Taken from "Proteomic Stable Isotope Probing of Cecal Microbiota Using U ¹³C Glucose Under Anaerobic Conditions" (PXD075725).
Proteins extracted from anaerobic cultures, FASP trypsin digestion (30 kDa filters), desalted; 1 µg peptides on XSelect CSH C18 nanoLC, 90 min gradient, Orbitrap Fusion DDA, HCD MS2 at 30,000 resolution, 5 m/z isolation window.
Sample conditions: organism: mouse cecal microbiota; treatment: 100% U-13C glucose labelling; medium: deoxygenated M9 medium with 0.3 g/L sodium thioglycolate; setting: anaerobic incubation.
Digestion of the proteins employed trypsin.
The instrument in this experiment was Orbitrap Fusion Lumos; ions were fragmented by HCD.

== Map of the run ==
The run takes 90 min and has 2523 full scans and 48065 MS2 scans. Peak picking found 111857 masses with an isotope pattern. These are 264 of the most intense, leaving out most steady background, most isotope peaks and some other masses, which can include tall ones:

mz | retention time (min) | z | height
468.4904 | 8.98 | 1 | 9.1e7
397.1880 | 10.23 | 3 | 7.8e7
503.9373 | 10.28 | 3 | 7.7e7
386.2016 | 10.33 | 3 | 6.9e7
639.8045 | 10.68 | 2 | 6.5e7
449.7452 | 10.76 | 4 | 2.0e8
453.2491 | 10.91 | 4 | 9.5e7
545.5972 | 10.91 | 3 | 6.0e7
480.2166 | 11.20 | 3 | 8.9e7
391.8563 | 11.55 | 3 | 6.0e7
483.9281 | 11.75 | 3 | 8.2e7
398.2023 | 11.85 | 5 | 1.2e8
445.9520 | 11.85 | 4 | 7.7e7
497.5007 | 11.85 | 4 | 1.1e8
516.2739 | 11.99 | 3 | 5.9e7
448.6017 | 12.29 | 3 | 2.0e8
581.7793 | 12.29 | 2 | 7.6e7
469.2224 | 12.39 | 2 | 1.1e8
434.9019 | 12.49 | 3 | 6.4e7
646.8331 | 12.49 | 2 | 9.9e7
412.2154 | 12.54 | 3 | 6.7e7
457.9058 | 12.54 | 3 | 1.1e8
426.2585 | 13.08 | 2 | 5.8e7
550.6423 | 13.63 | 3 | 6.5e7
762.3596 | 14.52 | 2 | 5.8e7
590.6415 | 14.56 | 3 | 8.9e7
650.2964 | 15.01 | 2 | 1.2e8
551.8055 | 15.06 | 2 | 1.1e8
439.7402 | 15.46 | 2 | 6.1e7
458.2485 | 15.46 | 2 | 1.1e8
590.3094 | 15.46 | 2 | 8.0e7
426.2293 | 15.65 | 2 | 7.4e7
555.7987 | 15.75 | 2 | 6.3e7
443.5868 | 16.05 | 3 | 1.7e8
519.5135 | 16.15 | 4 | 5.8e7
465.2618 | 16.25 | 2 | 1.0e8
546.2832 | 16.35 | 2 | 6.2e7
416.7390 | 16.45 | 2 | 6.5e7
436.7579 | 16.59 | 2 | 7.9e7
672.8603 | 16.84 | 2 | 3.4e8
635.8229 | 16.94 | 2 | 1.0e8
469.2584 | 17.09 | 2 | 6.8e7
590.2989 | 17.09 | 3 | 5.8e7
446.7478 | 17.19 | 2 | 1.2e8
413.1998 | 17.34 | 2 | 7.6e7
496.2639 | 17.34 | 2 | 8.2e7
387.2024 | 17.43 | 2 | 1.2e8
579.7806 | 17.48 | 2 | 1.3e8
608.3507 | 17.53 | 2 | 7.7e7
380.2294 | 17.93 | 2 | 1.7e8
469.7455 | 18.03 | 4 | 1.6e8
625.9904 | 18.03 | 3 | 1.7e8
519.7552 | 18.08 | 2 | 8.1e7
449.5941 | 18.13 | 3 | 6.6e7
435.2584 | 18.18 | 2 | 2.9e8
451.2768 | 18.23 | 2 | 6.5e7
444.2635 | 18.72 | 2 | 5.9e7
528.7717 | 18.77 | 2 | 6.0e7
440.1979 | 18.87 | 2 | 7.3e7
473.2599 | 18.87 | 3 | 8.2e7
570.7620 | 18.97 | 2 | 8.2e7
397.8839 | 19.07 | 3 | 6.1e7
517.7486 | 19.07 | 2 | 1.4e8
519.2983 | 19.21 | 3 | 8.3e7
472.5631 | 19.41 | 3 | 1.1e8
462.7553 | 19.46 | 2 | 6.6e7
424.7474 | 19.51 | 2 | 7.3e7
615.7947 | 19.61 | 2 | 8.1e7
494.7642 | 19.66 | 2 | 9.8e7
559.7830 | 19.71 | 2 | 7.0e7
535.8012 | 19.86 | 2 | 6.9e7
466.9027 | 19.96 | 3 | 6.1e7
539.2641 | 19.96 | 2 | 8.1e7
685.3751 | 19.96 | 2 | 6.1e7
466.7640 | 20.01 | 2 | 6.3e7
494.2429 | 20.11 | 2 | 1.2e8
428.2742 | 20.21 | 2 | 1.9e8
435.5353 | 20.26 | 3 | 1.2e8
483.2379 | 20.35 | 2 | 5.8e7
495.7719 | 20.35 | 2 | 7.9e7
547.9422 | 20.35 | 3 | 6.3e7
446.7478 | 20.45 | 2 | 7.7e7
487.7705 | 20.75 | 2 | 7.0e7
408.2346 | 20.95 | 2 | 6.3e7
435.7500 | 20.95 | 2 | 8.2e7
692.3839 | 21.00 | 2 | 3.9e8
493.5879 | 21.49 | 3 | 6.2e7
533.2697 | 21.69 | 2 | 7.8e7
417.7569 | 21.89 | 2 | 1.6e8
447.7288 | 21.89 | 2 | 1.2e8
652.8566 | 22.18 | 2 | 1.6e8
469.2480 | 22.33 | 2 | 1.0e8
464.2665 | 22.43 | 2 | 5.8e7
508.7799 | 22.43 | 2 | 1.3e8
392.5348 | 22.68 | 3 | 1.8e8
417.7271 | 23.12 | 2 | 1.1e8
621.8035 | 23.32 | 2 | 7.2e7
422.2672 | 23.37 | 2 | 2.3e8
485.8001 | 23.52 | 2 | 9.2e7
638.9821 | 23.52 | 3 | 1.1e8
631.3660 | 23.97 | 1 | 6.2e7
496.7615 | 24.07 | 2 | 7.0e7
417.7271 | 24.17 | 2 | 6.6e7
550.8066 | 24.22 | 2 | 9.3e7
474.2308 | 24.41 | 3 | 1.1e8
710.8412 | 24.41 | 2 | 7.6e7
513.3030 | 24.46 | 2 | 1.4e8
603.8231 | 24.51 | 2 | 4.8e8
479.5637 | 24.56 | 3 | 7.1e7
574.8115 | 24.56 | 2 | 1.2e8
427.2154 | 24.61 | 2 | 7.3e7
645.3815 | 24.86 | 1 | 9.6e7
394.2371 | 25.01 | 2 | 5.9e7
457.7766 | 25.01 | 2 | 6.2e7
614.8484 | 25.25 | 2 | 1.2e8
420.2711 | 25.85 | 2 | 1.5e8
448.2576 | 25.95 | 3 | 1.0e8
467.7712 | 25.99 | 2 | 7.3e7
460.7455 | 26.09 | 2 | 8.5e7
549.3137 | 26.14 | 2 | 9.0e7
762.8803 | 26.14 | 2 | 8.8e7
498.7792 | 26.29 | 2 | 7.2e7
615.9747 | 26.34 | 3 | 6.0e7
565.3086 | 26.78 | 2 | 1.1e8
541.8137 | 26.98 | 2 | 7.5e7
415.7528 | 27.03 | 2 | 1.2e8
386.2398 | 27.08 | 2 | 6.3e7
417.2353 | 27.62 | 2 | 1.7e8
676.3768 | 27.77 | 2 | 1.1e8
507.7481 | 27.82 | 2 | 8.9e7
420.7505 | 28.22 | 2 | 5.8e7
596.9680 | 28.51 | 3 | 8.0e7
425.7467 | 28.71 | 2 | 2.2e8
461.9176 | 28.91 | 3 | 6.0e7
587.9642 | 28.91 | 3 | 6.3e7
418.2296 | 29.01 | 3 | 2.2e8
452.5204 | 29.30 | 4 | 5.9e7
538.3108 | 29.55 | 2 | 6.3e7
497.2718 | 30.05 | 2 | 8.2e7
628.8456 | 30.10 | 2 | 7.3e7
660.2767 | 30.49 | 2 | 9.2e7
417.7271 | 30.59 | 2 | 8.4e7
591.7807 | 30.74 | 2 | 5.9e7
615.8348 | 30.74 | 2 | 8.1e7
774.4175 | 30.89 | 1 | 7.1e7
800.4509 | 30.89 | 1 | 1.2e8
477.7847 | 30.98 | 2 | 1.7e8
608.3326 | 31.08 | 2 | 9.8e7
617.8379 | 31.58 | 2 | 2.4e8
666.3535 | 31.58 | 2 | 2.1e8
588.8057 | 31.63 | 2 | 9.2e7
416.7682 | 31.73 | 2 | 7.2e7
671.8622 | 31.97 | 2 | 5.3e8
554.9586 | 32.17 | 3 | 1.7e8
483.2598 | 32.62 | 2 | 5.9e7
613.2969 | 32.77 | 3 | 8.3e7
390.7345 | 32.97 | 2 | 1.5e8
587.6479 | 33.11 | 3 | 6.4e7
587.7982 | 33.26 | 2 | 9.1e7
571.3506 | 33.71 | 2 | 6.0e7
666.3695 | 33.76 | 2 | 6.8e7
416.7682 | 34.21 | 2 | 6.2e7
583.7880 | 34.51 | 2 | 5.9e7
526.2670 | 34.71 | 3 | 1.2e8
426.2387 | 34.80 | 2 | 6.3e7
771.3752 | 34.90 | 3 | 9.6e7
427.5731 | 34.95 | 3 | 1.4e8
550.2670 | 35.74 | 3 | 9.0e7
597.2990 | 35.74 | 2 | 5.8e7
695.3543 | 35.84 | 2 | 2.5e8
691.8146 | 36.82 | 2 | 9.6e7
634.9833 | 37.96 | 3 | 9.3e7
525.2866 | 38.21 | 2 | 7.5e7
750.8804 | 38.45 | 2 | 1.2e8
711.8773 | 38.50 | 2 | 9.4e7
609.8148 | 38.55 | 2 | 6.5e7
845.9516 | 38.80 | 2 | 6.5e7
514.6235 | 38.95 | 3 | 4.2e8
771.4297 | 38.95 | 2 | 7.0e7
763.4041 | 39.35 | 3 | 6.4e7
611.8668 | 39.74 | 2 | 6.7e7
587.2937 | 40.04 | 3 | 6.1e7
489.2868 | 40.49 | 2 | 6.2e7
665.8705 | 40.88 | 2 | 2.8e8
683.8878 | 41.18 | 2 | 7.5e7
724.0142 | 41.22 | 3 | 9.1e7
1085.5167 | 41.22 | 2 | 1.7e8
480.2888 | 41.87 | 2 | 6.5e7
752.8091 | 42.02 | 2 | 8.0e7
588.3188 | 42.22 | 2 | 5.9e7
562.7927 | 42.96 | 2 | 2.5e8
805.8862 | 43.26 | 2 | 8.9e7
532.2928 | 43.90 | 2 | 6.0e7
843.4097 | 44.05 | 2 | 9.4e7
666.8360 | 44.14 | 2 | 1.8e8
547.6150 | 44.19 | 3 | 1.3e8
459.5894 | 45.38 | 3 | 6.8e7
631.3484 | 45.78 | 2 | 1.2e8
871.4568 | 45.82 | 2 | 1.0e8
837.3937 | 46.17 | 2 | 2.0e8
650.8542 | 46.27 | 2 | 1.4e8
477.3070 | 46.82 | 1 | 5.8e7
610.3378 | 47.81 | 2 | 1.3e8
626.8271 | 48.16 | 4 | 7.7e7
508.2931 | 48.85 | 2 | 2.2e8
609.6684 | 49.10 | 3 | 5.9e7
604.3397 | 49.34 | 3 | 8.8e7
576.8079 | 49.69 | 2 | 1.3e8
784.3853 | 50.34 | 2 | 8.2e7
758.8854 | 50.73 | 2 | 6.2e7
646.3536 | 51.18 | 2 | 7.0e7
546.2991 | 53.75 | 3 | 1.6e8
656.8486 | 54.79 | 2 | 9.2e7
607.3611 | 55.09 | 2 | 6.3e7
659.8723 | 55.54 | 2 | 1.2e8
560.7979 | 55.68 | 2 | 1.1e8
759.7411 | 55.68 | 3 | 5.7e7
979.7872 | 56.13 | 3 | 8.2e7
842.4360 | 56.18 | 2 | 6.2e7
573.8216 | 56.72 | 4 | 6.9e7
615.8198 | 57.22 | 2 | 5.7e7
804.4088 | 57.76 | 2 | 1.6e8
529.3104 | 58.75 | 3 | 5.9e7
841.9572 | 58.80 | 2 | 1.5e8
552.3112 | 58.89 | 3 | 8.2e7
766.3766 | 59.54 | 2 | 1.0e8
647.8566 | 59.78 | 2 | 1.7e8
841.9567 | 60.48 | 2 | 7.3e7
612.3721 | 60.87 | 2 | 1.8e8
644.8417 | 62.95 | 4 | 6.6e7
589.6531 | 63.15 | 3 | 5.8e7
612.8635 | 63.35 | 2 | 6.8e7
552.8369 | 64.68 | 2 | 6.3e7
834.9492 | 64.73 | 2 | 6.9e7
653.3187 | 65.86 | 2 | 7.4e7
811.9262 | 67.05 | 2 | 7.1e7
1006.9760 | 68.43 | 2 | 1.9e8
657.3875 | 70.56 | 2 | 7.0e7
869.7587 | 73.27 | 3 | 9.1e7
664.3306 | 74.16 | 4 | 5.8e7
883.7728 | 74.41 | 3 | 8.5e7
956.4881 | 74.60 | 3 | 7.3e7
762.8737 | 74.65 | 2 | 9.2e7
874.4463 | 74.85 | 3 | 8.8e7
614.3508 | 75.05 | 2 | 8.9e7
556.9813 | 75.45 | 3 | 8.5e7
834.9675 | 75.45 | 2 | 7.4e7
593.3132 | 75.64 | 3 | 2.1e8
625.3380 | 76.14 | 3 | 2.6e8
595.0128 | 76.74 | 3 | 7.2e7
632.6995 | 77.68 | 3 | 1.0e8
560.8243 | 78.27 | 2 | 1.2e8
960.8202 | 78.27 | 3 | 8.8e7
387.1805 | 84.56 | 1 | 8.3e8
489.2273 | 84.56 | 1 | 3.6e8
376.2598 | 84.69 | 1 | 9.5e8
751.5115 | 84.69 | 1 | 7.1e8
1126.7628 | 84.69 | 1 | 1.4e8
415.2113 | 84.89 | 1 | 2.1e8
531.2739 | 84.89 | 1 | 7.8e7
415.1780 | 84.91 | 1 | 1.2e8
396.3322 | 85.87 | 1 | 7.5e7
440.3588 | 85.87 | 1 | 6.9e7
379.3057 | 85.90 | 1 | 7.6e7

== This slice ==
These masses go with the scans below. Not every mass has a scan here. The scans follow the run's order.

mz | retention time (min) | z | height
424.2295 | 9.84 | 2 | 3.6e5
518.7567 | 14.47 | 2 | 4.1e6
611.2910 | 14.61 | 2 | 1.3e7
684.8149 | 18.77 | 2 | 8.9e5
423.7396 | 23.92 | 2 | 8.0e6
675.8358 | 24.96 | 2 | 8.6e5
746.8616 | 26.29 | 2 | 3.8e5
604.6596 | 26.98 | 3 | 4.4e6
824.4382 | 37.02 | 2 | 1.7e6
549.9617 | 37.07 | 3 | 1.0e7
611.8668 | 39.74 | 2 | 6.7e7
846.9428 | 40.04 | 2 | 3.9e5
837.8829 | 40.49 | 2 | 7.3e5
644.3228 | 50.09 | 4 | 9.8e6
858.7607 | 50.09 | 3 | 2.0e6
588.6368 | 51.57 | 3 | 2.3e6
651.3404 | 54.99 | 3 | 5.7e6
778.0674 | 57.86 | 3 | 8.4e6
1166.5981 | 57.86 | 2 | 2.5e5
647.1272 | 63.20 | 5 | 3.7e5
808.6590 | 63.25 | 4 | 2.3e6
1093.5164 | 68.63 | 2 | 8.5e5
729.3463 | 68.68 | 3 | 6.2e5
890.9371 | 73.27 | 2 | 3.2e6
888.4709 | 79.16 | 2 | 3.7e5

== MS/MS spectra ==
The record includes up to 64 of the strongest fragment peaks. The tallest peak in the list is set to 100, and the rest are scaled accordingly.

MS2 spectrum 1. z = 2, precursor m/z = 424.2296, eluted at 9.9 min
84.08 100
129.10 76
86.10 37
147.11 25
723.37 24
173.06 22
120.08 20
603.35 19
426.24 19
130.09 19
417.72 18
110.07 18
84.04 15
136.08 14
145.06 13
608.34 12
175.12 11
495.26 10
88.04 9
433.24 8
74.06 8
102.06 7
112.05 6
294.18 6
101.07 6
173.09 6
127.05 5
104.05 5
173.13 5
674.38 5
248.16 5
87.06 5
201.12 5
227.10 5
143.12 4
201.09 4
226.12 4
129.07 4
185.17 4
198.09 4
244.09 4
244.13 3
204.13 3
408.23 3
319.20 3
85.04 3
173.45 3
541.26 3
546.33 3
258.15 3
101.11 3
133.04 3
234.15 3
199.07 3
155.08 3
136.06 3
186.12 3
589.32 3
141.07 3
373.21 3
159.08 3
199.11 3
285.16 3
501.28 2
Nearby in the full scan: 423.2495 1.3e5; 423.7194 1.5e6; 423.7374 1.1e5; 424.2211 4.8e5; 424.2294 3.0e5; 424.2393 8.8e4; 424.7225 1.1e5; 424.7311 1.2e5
Candidate: EATINTAK 0.75
Ion assignments: 84.08 imm(K-NH3); 129.10 y1-H2O; 86.10 imm(L/I); 147.11 y1; 130.09 y1-NH3; 84.04 imm(E-H2O); 433.24 y4; 74.06 imm(T); 102.06 a1; 173.09 a2; 87.06 imm(N); 201.12 y2-NH3; 201.09 b2; 319.20 y3; 546.33 y5; 101.11 imm(K)

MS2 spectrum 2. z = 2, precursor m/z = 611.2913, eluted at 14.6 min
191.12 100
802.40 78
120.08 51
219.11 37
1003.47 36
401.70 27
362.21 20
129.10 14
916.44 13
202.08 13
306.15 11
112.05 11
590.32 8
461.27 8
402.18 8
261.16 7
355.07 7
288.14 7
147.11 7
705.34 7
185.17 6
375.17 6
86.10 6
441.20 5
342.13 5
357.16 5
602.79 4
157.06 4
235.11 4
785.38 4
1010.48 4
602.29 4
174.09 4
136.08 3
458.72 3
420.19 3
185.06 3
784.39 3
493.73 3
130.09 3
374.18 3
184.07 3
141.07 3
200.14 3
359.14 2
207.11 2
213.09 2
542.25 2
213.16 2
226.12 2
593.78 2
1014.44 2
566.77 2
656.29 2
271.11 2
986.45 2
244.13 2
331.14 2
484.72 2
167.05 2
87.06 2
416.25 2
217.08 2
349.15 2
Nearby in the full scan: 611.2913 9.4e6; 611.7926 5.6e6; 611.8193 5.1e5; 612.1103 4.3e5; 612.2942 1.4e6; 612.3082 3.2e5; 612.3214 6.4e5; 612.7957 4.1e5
Candidate: AFSNPDEVTNK 0.99
Ion assignments: 191.12 a2; 802.40 y7; 120.08 imm(F); 219.11 b2; 1003.47 y9; 401.70 y7++; 362.21 y3; 129.10 y1-H2O; 916.44 y8; 202.08 int. SN; 306.15 b3; 590.32 y5; 461.27 y4; 402.18 b4-H2O; 261.16 y2; 288.14 b3-H2O; 147.11 y1; 705.34 y6; 441.20 int. PDEV; 342.13 int. PDE; 602.79 prec-H2O++ isotope; 235.11 int. FS; 785.38 y7-NH3; 602.29 prec-H2O++; 174.09 int. SN-CO; 458.72 y8++; 420.19 b4; 784.39 y7-H2O; 493.73 y9-NH3++; 130.09 y1-NH3; 184.07 int. SN-H2O; 207.11 int. FS-CO; 213.09 int. PD; 542.25 int. PDEVT; 566.77 y10-H2O++; 656.29 int. PDEVTN; 986.45 y9-NH3; 244.13 y2-NH3; 331.14 int. FSN-H2O; 87.06 imm(N); 349.15 int. FSN

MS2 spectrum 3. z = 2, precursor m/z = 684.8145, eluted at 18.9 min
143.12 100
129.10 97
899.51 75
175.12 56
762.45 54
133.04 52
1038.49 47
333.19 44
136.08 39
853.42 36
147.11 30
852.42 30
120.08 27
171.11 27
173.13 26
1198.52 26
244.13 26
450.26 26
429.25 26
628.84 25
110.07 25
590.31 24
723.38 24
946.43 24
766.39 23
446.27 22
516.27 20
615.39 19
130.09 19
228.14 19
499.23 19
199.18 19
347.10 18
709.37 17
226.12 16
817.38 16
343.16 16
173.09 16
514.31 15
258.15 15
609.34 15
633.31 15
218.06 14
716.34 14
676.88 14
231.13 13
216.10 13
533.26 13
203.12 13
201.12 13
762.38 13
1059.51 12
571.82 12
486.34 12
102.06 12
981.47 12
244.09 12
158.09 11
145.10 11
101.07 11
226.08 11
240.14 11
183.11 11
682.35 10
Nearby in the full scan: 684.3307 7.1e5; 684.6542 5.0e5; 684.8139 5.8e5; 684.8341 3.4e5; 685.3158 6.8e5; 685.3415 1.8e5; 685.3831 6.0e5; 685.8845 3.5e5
Candidate: AVC[+57.0215]GEENYIGTR 0.99
Ion assignments: 143.12 a2; 175.12 y1; 133.04 imm(C(cam)); 1038.49 y9; 333.19 y3; 136.08 imm(Y); 852.42 y7; 171.11 b2; 1198.52 y10; 429.25 y4-NH3; 723.38 y6; 446.27 y4; 347.10 int. C[+57.0215]GE; 609.34 y5; 102.06 imm(E); 981.47 y8; 158.09 y1-NH3

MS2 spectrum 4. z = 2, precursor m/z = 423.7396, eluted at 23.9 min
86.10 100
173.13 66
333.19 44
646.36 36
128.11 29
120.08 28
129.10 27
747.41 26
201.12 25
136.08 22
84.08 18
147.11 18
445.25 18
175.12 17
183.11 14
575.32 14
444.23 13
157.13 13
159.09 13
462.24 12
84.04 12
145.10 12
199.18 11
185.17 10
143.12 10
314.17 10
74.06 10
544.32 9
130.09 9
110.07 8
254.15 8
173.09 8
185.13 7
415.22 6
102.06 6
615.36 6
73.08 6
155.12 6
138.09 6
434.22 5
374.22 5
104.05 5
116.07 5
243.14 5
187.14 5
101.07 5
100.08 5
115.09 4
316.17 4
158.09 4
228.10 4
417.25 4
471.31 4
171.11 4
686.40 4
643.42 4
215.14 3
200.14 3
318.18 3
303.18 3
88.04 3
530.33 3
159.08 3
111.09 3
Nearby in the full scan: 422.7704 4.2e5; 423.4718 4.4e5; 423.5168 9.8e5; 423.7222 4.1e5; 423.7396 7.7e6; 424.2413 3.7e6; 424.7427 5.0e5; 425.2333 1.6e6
Candidate: VTAIEWK 0.95
Ion assignments: 86.10 imm(L/I); 173.13 a2; 333.19 y2; 646.36 y5; 129.10 y1-H2O; 747.41 y6; 201.12 b2; 84.08 imm(K-NH3); 147.11 y1; 183.11 b2-H2O; 575.32 y4; 444.23 y3-H2O; 157.13 int. AI-CO; 159.09 imm(W); 462.24 y3; 84.04 imm(E-H2O); 145.10 int. TA-CO; 314.17 int. AIE; 74.06 imm(T); 130.09 y1-NH3; 254.15 b3-H2O; 173.09 int. TA; 185.13 int. AI; 415.22 int. TAIE; 102.06 imm(E); 243.14 int. IE; 316.17 y2-NH3; 215.14 int. IE-CO

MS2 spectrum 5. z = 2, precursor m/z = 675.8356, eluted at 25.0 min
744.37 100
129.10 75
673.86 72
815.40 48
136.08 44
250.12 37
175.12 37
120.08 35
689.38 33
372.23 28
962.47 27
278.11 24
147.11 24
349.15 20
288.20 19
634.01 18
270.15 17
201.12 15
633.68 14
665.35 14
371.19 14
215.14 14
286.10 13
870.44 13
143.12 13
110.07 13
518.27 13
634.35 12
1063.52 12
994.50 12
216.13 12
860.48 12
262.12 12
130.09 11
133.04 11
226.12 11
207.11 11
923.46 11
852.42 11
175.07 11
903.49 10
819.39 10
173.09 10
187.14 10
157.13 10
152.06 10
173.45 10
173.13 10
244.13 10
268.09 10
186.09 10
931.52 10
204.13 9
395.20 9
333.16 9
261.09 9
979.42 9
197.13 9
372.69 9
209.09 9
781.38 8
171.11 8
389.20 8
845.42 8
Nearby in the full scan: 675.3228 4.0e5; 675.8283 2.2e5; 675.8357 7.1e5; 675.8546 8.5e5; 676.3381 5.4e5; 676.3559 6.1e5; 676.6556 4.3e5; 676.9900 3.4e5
Candidate: SSLTFAPEAGSQR 0.99
Ion assignments: 744.37 y7; 815.40 y8; 175.12 y1; 120.08 imm(F); 962.47 y9; 270.15 b3-H2O; 371.19 b4-H2O; 518.27 y5; 1063.52 y10; 175.07 b2; 372.69 y7++; 389.20 b4

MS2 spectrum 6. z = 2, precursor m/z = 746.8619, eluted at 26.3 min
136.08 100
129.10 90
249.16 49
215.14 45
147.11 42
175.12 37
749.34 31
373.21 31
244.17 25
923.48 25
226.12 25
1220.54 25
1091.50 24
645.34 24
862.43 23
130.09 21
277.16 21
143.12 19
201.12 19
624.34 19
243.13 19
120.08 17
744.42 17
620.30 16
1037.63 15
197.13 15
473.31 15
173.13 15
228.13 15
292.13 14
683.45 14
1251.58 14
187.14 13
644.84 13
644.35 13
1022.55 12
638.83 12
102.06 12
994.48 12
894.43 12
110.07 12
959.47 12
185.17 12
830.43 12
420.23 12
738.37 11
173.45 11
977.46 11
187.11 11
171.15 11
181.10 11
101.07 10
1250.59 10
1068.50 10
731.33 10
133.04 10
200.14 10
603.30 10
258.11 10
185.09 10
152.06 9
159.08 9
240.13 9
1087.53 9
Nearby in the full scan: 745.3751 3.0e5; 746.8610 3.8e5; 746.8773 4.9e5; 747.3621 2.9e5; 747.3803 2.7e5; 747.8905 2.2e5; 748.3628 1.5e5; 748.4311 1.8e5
Candidate: EIYQENLTEPEK 0.99
Ion assignments: 136.08 imm(Y); 129.10 y1-H2O; 215.14 a2; 147.11 y1; 373.21 y3; 130.09 y1-NH3; 243.13 b2; 102.06 a1; 959.47 y8; 830.43 y7; 101.07 imm(Q); 1250.59 y10; 603.30 y5; 1087.53 y9

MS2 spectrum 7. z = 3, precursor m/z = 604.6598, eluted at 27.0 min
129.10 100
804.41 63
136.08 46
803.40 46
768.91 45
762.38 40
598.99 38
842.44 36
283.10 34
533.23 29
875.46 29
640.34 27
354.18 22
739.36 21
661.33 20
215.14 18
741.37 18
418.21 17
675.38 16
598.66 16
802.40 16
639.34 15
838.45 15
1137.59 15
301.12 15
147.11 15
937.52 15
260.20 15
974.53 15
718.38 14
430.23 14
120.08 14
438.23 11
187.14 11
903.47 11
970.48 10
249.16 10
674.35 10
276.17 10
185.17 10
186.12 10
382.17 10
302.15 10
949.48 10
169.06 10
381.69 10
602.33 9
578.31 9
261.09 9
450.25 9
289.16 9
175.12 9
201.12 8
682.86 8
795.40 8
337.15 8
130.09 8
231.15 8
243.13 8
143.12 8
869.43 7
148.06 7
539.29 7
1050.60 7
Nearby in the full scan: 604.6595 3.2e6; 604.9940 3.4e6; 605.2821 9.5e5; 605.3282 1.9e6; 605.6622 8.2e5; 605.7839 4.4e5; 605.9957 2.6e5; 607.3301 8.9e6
Candidate: KFTAQVYVLTKDEGGR 0.99
Ion assignments: 136.08 imm(Y); 768.91 y14++; 762.38 y7; 598.99 prec-NH3+++; 842.44 y15++; 533.23 y5; 875.46 y8; 661.33 y6; 215.14 int. LT; 418.21 y4; 675.38 b6; 598.66 prec-H2O+++; 838.45 b7; 1137.59 y10; 937.52 b8; 974.53 y9; 718.38 y13++; 120.08 imm(F); 438.23 y8++; 187.14 int. LT-CO; 674.35 y12-NH3++; 276.17 b2; 381.69 y7++; 289.16 y3; 175.12 y1; 682.86 y12++; 1050.60 b9

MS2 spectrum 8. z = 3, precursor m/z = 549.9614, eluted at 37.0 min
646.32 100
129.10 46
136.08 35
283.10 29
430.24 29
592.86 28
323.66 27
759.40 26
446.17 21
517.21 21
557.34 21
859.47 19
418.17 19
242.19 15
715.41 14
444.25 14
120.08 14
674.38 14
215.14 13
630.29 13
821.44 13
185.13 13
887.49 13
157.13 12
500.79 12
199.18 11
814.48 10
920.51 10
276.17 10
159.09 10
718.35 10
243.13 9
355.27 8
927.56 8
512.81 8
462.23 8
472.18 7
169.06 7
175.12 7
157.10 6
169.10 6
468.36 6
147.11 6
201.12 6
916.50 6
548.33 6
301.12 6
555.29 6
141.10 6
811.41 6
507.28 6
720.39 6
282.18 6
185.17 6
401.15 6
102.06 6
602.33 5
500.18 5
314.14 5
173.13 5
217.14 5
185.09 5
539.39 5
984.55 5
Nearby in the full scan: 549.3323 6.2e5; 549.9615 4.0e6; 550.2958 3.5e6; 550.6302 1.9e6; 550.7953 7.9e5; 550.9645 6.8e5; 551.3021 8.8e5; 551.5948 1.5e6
Candidate: EGNYAIIKLPSGETR 0.99
Ion assignments: 646.32 y6; 136.08 imm(Y); 283.10 b3-H2O; 592.86 y11++; 323.66 y6++; 759.40 y7; 446.17 b4-H2O; 517.21 b5-H2O; 557.34 y10++; 242.19 int. IK; 444.25 y8++; 630.29 b6-H2O; 185.13 int. AI; 887.49 y8; 157.13 int. AI-CO; 500.79 y9++; 276.17 y2; 355.27 int. IIK; 462.23 y4; 169.06 b2-H2O; 175.12 y1; 157.10 int. PS-CO; 468.36 int. IIKL; 548.33 y10-H2O++; 301.12 b3; 102.06 a1; 185.09 int. PS; 984.55 b9-H2O

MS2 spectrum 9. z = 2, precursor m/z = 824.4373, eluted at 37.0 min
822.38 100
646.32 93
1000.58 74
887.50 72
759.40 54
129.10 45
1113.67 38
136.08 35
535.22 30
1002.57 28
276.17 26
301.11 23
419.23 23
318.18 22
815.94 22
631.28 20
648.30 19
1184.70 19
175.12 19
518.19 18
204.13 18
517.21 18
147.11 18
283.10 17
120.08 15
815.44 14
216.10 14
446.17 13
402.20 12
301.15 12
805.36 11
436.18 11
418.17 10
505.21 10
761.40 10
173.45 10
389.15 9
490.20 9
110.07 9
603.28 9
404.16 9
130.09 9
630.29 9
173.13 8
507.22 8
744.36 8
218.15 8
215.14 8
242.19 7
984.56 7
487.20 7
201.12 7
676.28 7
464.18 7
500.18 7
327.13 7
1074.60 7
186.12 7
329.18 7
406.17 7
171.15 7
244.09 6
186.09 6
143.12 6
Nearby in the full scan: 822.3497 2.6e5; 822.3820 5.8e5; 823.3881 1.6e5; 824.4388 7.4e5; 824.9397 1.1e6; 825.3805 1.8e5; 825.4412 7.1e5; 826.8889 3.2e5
The same neutral mass as scan 8, in a different charge state and at about the same time. Shared peaks include that scan's b3, y1, y2, y6, y7 and y8.
Candidate: EGNYAIIKLPSGETR 0.99
Ion assignments: 646.32 y6; 1000.58 y9; 887.50 y8; 759.40 y7; 1113.67 y10; 136.08 imm(Y); 535.22 b5; 276.17 y2; 301.11 b3; 815.94 prec-H2O++ isotope; 631.28 b6-NH3; 648.30 b6; 1184.70 y11; 175.12 y1; 518.19 b5-NH3; 517.21 b5-H2O; 283.10 b3-H2O; 815.44 prec-H2O++; 446.17 b4-H2O; 436.18 a4; 630.29 b6-H2O; 507.22 a5; 744.36 b7-NH3; 242.19 int. IK; 984.56 b9-H2O; 464.18 b4; 406.17 int. GNYA

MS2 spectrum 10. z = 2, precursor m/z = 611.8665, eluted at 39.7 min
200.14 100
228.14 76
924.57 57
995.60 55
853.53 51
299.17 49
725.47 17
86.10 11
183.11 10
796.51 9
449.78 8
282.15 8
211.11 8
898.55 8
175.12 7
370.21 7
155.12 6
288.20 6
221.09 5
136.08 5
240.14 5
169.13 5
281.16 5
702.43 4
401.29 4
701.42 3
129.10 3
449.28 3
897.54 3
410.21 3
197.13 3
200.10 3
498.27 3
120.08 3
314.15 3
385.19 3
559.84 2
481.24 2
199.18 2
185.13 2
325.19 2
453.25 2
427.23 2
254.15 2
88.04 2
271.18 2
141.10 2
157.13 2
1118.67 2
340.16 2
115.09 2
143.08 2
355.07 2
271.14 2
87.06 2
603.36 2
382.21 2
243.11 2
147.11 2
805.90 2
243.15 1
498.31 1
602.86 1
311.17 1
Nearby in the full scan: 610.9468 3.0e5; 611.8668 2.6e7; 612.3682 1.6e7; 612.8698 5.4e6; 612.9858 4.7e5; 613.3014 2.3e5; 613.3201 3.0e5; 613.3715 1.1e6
Candidate: NLAAGANPILLR 0.75
Ion assignments: 200.14 a2; 228.14 b2; 924.57 y9; 995.60 y10; 853.53 y8; 299.17 b3; 725.47 y6; 86.10 imm(L/I); 796.51 y7; 282.15 b3-NH3; 211.11 b2-NH3; 175.12 y1; 370.21 b4; 288.20 y2; 281.16 b3-H2O; 401.29 y3; 410.21 b5-NH3; 200.10 int. AAG; 498.27 b6; 314.15 int. AGAN; 481.24 b6-NH3; 185.13 int. LA; 325.19 int. NPI; 427.23 b5; 271.18 a3; 157.13 int. LA-CO; 340.16 int. GANP; 115.09 int. AA-CO; 143.08 int. AA; 271.14 int. AAGA; 87.06 a1; 603.36 prec-NH3++; 243.11 int. GAN; 498.31 y10++; 602.86 prec-H2O++

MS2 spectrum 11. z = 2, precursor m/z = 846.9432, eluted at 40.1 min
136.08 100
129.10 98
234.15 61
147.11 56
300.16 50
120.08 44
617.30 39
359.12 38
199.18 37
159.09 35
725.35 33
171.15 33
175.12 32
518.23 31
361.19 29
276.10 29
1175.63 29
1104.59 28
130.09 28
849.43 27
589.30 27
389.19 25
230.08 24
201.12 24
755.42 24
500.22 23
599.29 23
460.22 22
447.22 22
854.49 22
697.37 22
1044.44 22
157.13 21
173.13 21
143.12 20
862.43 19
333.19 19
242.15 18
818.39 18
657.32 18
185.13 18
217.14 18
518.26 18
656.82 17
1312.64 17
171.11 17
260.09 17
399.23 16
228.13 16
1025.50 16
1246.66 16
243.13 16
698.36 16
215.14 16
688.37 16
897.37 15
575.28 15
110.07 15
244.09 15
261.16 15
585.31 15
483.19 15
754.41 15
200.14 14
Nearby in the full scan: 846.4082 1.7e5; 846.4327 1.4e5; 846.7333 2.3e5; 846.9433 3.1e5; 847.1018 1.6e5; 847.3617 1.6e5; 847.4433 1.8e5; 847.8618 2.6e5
Candidate: ADIFAAGDKVDATAISK 0.80; alternatively ADIFAAGDKIDATAVSK 0.10
More than one sequence is compatible with the scan.
Ion assignments under the best match: 129.10 y1-H2O; 234.15 y2; 147.11 y1; 300.16 b3; 120.08 imm(F); 1175.63 y12; 1104.59 y11; 130.09 y1-NH3; 589.30 b6; 447.22 b4; 697.37 y14++; 518.26 b5; 1246.66 y13; 688.37 y14-H2O++; 244.09 int. AGD

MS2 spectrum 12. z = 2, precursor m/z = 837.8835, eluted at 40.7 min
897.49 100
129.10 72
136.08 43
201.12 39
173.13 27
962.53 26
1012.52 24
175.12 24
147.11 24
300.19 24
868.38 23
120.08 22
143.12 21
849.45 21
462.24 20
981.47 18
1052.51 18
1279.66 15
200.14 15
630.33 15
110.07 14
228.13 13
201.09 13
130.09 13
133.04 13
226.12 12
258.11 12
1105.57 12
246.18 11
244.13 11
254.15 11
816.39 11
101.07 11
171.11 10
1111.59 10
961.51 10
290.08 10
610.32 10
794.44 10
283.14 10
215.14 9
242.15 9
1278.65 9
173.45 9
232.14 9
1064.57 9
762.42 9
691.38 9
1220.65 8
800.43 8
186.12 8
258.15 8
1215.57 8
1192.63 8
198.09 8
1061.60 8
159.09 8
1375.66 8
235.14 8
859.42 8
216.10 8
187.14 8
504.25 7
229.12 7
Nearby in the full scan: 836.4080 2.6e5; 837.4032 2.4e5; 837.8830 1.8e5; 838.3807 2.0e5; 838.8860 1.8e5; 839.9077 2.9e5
Candidate: no reliable match

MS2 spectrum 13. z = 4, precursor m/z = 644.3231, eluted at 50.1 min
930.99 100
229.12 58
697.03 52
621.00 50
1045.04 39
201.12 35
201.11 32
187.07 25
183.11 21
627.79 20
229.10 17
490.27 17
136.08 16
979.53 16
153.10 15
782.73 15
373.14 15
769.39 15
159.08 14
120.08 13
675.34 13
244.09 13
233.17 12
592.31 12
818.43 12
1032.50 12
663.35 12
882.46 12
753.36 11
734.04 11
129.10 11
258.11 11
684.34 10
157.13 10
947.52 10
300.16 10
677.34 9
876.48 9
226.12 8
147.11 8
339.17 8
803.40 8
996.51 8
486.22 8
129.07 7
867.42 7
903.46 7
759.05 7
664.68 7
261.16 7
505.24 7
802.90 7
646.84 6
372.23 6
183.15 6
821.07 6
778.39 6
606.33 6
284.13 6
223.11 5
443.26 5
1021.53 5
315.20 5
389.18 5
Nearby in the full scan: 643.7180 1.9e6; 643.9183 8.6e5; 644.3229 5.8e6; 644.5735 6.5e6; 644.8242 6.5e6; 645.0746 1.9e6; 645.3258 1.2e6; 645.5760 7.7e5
Candidate: LDAGEPMPQYLKDHPIYYAGPAK 0.99
Ion assignments: 930.99 y16++; 229.12 b2; 697.03 y18+++; 621.00 y16+++; 1045.04 y18++; 201.12 a2; 201.11 int. PM-CO; 187.07 int. DA; 229.10 int. PM; 490.27 y9++; 136.08 imm(Y); 979.53 y9; 782.73 y21+++; 373.14 int. DAGE; 769.39 y7; 159.08 int. DA-CO; 244.09 int. DAG; 818.43 y14++; 129.10 y1-H2O; 258.11 int. AGE; 300.16 b3; 226.12 int. PQ; 147.11 y1; 339.17 b4-H2O; 996.51 y17++; 486.22 b5; 129.07 int. AG; 903.46 b16++; 759.05 y20+++; 664.68 y17+++; 372.23 y4; 821.07 y22+++; 606.33 y6; 284.13 int. GEP; 443.26 y5; 315.20 y3; 389.18 int. PQY

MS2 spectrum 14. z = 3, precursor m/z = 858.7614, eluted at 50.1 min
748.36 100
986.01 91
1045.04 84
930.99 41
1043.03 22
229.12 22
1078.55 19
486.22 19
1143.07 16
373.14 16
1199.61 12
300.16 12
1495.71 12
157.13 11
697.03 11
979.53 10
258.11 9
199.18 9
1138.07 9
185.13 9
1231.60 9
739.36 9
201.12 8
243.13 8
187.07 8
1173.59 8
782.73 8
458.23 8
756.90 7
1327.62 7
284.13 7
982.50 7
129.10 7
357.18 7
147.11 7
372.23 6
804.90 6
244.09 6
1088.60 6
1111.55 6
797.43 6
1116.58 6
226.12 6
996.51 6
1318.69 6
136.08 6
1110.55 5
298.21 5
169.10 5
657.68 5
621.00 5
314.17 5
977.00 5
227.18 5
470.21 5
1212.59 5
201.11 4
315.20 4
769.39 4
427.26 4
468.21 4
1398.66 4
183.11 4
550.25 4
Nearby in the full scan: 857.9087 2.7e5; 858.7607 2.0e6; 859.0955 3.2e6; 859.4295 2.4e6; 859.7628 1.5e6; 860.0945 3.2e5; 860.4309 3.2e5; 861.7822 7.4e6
The same neutral mass as scan 13, in a different charge state and at about the same time. Shared peaks include scan 13's y3, y4, y7, y9, y16++, y17++, y18++ and y21+++.
Candidate: LDAGEPMPQYLKDHPIYYAGPAK 0.99
Ion assignments: 1045.04 y18++; 930.99 y16++; 229.12 b2; 486.22 b5; 373.14 int. DAGE; 300.16 b3; 979.53 y9; 258.11 int. AGE; 1138.07 y20++; 1231.60 y11; 201.12 a2; 1173.59 y21++; 782.73 y21+++; 458.23 a5; 284.13 int. GEP; 129.10 y1-H2O; 357.18 b4; 147.11 y1; 372.23 y4; 244.09 int. DAG; 1116.58 y10; 226.12 int. AGP; 996.51 y17++; 136.08 imm(Y); 315.20 y3; 769.39 y7; 468.21 b5-H2O

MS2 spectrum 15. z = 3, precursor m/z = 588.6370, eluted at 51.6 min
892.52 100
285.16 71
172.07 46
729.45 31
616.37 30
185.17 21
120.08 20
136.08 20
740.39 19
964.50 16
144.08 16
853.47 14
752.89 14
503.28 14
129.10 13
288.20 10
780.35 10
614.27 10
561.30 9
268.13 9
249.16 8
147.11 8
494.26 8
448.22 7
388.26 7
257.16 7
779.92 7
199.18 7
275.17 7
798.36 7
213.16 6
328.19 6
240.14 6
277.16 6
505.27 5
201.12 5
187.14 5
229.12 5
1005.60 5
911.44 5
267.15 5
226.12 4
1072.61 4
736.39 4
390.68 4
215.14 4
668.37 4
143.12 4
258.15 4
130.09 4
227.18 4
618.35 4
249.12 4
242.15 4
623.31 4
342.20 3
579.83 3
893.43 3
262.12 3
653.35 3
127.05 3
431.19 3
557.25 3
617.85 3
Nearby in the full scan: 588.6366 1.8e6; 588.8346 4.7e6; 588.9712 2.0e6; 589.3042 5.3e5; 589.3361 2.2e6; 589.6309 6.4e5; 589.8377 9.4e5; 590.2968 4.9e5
Candidate: HNFSAGPSILSEYTIK 0.90
Ion assignments: 120.08 imm(F); 136.08 imm(Y); 740.39 y6; 853.47 y7; 129.10 y1-H2O; 780.35 b8-H2O; 614.27 b6; 147.11 y1; 798.36 b8; 911.44 b9; 390.68 b8-H2O++; 130.09 y1-NH3; 893.43 b9-H2O; 653.35 y5; 557.25 b5
Probable co-eluting peptide: NGIYIIDLQK, 2+, precursor 588.83. Ions: 172.07 b2; 275.17 y2; 285.16 b3; 388.26 y3; 448.22 b4; 503.28 y4; 561.30 b5; 616.37 y5; 729.45 y6; 892.52 y7; 1005.60 y8

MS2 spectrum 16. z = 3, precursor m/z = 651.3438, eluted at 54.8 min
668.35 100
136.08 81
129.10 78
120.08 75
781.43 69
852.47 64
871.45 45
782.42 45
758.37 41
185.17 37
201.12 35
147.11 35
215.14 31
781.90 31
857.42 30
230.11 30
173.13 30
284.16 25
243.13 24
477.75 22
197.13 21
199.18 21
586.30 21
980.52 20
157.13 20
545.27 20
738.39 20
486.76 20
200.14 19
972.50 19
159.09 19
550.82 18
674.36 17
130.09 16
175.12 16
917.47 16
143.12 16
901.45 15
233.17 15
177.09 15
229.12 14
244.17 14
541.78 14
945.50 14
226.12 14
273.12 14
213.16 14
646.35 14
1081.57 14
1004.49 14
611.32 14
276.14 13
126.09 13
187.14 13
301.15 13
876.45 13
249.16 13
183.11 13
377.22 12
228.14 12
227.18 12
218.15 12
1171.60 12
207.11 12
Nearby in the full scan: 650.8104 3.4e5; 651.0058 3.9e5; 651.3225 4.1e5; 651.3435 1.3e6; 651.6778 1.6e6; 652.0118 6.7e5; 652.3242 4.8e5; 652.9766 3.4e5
Candidate: VTDKEAGGITQAIGAYMVK 0.99
Ion assignments: 668.35 y6; 136.08 imm(Y); 129.10 y1-H2O; 781.43 y7; 852.47 y8; 871.45 b9; 758.37 b8; 201.12 b2; 147.11 y1; 215.14 int. IT; 230.11 int. TQ; 173.13 a2; 477.75 b10-H2O++; 197.13 int. IT-H2O; 586.30 b12++; 980.52 y9; 486.76 b10++; 972.50 b10; 130.09 y1-NH3; 541.78 b11-H2O++; 1081.57 y10; 611.32 y5; 187.14 int. IT-CO; 301.15 int. TQA; 876.45 y17++; 183.11 b2-H2O; 377.22 y3; 228.14 int. GGI; 1171.60 b12

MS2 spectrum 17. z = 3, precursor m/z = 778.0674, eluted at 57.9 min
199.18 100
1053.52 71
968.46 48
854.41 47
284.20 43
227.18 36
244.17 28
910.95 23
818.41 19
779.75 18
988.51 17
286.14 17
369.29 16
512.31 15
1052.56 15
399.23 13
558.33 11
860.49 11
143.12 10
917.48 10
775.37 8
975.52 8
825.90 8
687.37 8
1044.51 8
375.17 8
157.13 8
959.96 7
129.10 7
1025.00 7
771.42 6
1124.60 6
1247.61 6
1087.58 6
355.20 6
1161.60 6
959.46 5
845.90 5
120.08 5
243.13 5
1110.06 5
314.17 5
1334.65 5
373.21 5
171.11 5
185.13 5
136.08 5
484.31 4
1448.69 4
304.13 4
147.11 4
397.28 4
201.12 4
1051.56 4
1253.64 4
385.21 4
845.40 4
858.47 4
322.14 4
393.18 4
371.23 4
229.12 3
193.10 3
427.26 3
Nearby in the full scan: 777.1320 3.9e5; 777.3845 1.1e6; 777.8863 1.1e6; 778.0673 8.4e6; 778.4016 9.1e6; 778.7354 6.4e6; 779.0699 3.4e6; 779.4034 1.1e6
Candidate: IIGIDLGTTNSC[+57.0215]VAVMEGKEPK 0.99
Ion assignments: 199.18 a2; 1053.52 y20++; 968.46 y18++; 854.41 y16++; 284.20 b3; 227.18 b2; 244.17 y2; 910.95 y17++; 818.41 y7; 988.51 y9; 286.14 int. GID; 369.29 a4; 512.31 b5; 399.23 int. IGID; 558.33 y5; 143.12 int. IG-CO; 917.48 y8; 775.37 y14++; 825.90 y15++; 687.37 y6; 1044.51 y20-H2O++; 959.96 y18-NH3++; 129.10 y1-H2O; 1025.00 y19++; 1247.61 y11; 1087.58 y10; 355.20 y3-H2O; 959.46 y18-H2O++; 845.90 y16-NH3++; 1110.06 y21++; 1334.65 y12; 373.21 y3; 171.11 int. IG; 484.31 a5; 1448.69 y13; 147.11 y1; 397.28 b4; 201.12 int. ID-CO; 845.40 y16-H2O++; 229.12 int. ID
Probable co-eluting peptide: GYTAWDPTSPAFIK, 2+, precursor 777.39. Ions: 322.14 b3; 393.18 b4; 860.49 y8; 975.52 y9; 1161.60 y10

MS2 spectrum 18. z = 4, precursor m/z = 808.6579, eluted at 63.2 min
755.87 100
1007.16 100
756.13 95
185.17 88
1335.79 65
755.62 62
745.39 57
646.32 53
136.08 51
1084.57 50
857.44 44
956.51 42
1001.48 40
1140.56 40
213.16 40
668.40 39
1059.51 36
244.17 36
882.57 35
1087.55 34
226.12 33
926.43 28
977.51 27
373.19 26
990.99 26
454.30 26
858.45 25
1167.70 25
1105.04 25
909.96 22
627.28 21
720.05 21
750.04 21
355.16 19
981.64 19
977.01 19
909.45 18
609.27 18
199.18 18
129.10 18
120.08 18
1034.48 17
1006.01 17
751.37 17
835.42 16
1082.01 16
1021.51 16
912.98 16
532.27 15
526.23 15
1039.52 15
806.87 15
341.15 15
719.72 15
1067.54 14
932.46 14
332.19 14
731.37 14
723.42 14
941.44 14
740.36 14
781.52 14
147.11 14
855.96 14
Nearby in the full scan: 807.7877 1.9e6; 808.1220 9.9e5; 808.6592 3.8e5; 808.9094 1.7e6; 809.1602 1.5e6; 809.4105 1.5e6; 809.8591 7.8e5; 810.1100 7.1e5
Candidate: IVPQDGQTIADLYSEHIKDSYIVNAEGQK 0.90
Ion assignments: 755.87 y27++++ isotope; 1007.16 y27+++; 756.13 y27++++ 2nd isotope; 185.17 a2; 755.62 y27++++; 745.39 y7; 646.32 y6; 136.08 imm(Y); 1140.56 y20++; 213.16 b2; 373.19 y7++; 990.99 y17++; 1105.04 y19++; 909.96 y16++ isotope; 627.28 int. PQDGQT; 909.45 y16++; 129.10 y1-H2O; 532.27 y5; 526.23 int. PQDGQ; 341.15 int. PQD; 932.46 b17-NH3++; 332.19 y3; 147.11 y1

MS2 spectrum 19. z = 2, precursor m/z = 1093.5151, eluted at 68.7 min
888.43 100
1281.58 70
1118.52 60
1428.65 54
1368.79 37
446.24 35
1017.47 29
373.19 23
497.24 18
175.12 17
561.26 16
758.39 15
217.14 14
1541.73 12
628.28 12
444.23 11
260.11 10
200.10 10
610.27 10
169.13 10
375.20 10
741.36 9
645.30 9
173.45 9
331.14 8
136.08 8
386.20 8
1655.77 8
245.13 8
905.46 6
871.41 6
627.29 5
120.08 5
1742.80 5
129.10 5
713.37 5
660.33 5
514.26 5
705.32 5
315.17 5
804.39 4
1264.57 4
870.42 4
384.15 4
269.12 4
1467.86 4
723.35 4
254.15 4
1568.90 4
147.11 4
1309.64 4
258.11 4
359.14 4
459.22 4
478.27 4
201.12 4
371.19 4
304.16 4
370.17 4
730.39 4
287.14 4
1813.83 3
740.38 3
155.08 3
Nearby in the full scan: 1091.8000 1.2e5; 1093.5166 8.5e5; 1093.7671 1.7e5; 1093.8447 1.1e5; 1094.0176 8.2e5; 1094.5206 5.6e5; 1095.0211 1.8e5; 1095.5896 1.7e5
Candidate: LMQASNLFYTEPMVDAAER 0.99
Ion assignments: 888.43 y8; 1281.58 y11; 1118.52 y10; 1428.65 y12; 446.24 y4; 1017.47 y9; 373.19 b3; 175.12 y1; 561.26 y5; 758.39 b7; 217.14 a2; 1541.73 y13; 628.28 b6-NH3; 444.23 b4; 260.11 int. MQ; 200.10 int. QA; 375.20 y3; 741.36 b7-NH3; 645.30 b6; 331.14 int. MQA; 136.08 imm(Y); 386.20 int. ASNL; 1655.77 y14; 245.13 b2; 905.46 b8; 871.41 y8-NH3; 627.29 b6-H2O; 120.08 imm(F); 1742.80 y15; 660.33 y6; 315.17 int. SNL; 870.42 y8-H2O; 258.11 int. DAA; 304.16 y2; 730.39 a7; 287.14 y2-NH3; 1813.83 y16; 740.38 b7-H2O

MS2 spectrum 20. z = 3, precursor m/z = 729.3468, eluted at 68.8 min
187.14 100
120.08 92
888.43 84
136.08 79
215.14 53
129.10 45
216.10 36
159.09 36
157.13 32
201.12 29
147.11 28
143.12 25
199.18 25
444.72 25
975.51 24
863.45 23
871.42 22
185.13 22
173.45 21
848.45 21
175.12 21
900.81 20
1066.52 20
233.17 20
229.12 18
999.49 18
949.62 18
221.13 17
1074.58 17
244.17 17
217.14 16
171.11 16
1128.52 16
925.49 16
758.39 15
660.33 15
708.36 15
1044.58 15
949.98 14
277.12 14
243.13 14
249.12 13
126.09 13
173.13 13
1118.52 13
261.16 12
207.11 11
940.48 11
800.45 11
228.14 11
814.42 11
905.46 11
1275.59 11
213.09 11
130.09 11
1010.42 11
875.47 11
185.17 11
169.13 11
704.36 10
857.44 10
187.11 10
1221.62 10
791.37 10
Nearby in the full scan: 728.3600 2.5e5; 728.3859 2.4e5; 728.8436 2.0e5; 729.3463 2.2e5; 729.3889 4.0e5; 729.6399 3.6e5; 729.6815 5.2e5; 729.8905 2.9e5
The same neutral mass as scan 19, at another charge and at about the same time. Recurring here: scan 19's b7, b8, y1, y6, y8 and y10.
Candidate: LMQASNLFYTEPMVDAAER 0.90
Ion assignments: 120.08 imm(F); 888.43 y8; 136.08 imm(Y); 444.72 y8++; 175.12 y1; 217.14 a2; 758.39 b7; 660.33 y6; 1118.52 y10; 905.46 b8; 791.37 y7

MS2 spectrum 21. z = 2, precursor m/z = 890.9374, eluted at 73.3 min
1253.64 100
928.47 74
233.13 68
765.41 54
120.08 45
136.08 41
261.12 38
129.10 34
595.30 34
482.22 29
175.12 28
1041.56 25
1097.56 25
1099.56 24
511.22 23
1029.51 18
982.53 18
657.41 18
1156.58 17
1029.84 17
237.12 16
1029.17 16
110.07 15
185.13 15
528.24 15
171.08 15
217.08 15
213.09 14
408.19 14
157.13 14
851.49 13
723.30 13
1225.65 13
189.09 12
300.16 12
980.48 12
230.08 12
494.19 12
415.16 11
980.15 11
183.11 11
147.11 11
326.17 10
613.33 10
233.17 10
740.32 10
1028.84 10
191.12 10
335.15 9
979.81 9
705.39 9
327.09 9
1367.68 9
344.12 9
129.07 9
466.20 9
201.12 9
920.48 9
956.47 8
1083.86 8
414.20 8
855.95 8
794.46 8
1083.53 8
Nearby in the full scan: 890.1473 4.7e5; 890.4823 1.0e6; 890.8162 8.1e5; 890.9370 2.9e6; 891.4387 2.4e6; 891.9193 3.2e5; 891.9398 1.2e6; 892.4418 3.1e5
Candidate: IADNNPDIYGIIFC[+57.0215]R 0.99
Ion assignments: 1253.64 y10; 928.47 y7; 765.41 y6; 120.08 imm(F); 136.08 imm(Y); 595.30 y4; 482.22 y3; 175.12 y1; 1041.56 y8; 511.22 b5-NH3; 1156.58 y9; 185.13 b2; 528.24 b5; 213.09 int. PD; 157.13 a2; 723.30 b7-NH3; 300.16 b3; 230.08 int. DN; 415.16 int. ADNN; 326.17 int. PDI; 740.32 b7; 335.15 y2; 1367.68 y11; 344.12 int. DNN; 414.20 b4
Probable co-eluting peptide: TDPYFASDETHVMQVESVDALKDMGHGVNLVR, 4+, precursor 890.92. Ions: 217.08 b2; 657.41 y6; 794.46 y7; 851.49 y8; 982.53 y9; 1097.56 y10; 1225.65 y11

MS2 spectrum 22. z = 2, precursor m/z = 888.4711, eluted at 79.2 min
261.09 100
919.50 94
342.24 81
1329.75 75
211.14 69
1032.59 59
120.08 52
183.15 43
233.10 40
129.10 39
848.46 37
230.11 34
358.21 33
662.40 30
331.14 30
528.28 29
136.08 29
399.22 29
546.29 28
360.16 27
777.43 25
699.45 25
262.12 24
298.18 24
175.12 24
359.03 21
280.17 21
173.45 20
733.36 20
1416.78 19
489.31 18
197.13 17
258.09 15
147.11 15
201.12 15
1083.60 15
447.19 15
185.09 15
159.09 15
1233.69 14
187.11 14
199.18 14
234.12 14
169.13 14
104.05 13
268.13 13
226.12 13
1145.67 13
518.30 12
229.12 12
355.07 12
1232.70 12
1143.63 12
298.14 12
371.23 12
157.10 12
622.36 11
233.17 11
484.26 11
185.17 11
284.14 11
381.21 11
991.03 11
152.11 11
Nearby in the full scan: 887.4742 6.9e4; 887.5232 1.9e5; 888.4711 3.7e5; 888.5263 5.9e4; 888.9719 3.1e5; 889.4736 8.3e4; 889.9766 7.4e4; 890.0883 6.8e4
Candidate: MEVSPSLLAADFLNLR 0.99
Ion assignments: 261.09 b2; 919.50 y8; 1329.75 y12; 1032.59 y9; 120.08 imm(F); 233.10 a2; 848.46 y7; 662.40 y5; 360.16 b3; 777.43 y6; 298.18 int. PSL; 175.12 y1; 280.17 int. PSL-H2O; 1416.78 y13; 447.19 b4; 104.05 imm(M); 1145.67 y10; 1232.70 y11

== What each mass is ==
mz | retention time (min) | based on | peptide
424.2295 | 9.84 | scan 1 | EATINTAK (uncertain)
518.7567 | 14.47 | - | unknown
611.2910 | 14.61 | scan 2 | AFSNPDEVTNK
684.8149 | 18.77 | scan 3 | AVC[+57.0215]GEENYIGTR
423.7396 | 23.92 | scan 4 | VTAIEWK
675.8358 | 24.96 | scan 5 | SSLTFAPEAGSQR
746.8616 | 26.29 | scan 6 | EIYQENLTEPEK
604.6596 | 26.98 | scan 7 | KFTAQVYVLTKDEGGR
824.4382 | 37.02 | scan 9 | EGNYAIIKLPSGETR
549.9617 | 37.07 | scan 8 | EGNYAIIKLPSGETR
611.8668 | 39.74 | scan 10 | NLAAGANPILLR (uncertain)
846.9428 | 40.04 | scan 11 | ADIFAAGDKVDATAISK (uncertain)
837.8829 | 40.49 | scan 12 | unknown
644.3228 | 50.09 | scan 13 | LDAGEPMPQYLKDHPIYYAGPAK
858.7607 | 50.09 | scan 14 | LDAGEPMPQYLKDHPIYYAGPAK
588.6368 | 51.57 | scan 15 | HNFSAGPSILSEYTIK
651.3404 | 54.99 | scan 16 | VTDKEAGGITQAIGAYMVK
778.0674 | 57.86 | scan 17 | IIGIDLGTTNSC[+57.0215]VAVMEGKEPK
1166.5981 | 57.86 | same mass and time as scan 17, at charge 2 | IIGIDLGTTNSC[+57.0215]VAVMEGKEPK
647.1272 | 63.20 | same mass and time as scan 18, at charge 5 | IVPQDGQTIADLYSEHIKDSYIVNAEGQK
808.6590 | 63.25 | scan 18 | IVPQDGQTIADLYSEHIKDSYIVNAEGQK
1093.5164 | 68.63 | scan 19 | LMQASNLFYTEPMVDAAER
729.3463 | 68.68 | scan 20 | LMQASNLFYTEPMVDAAER
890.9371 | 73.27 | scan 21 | IADNNPDIYGIIFC[+57.0215]R
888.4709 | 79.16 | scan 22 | MEVSPSLLAADFLNLR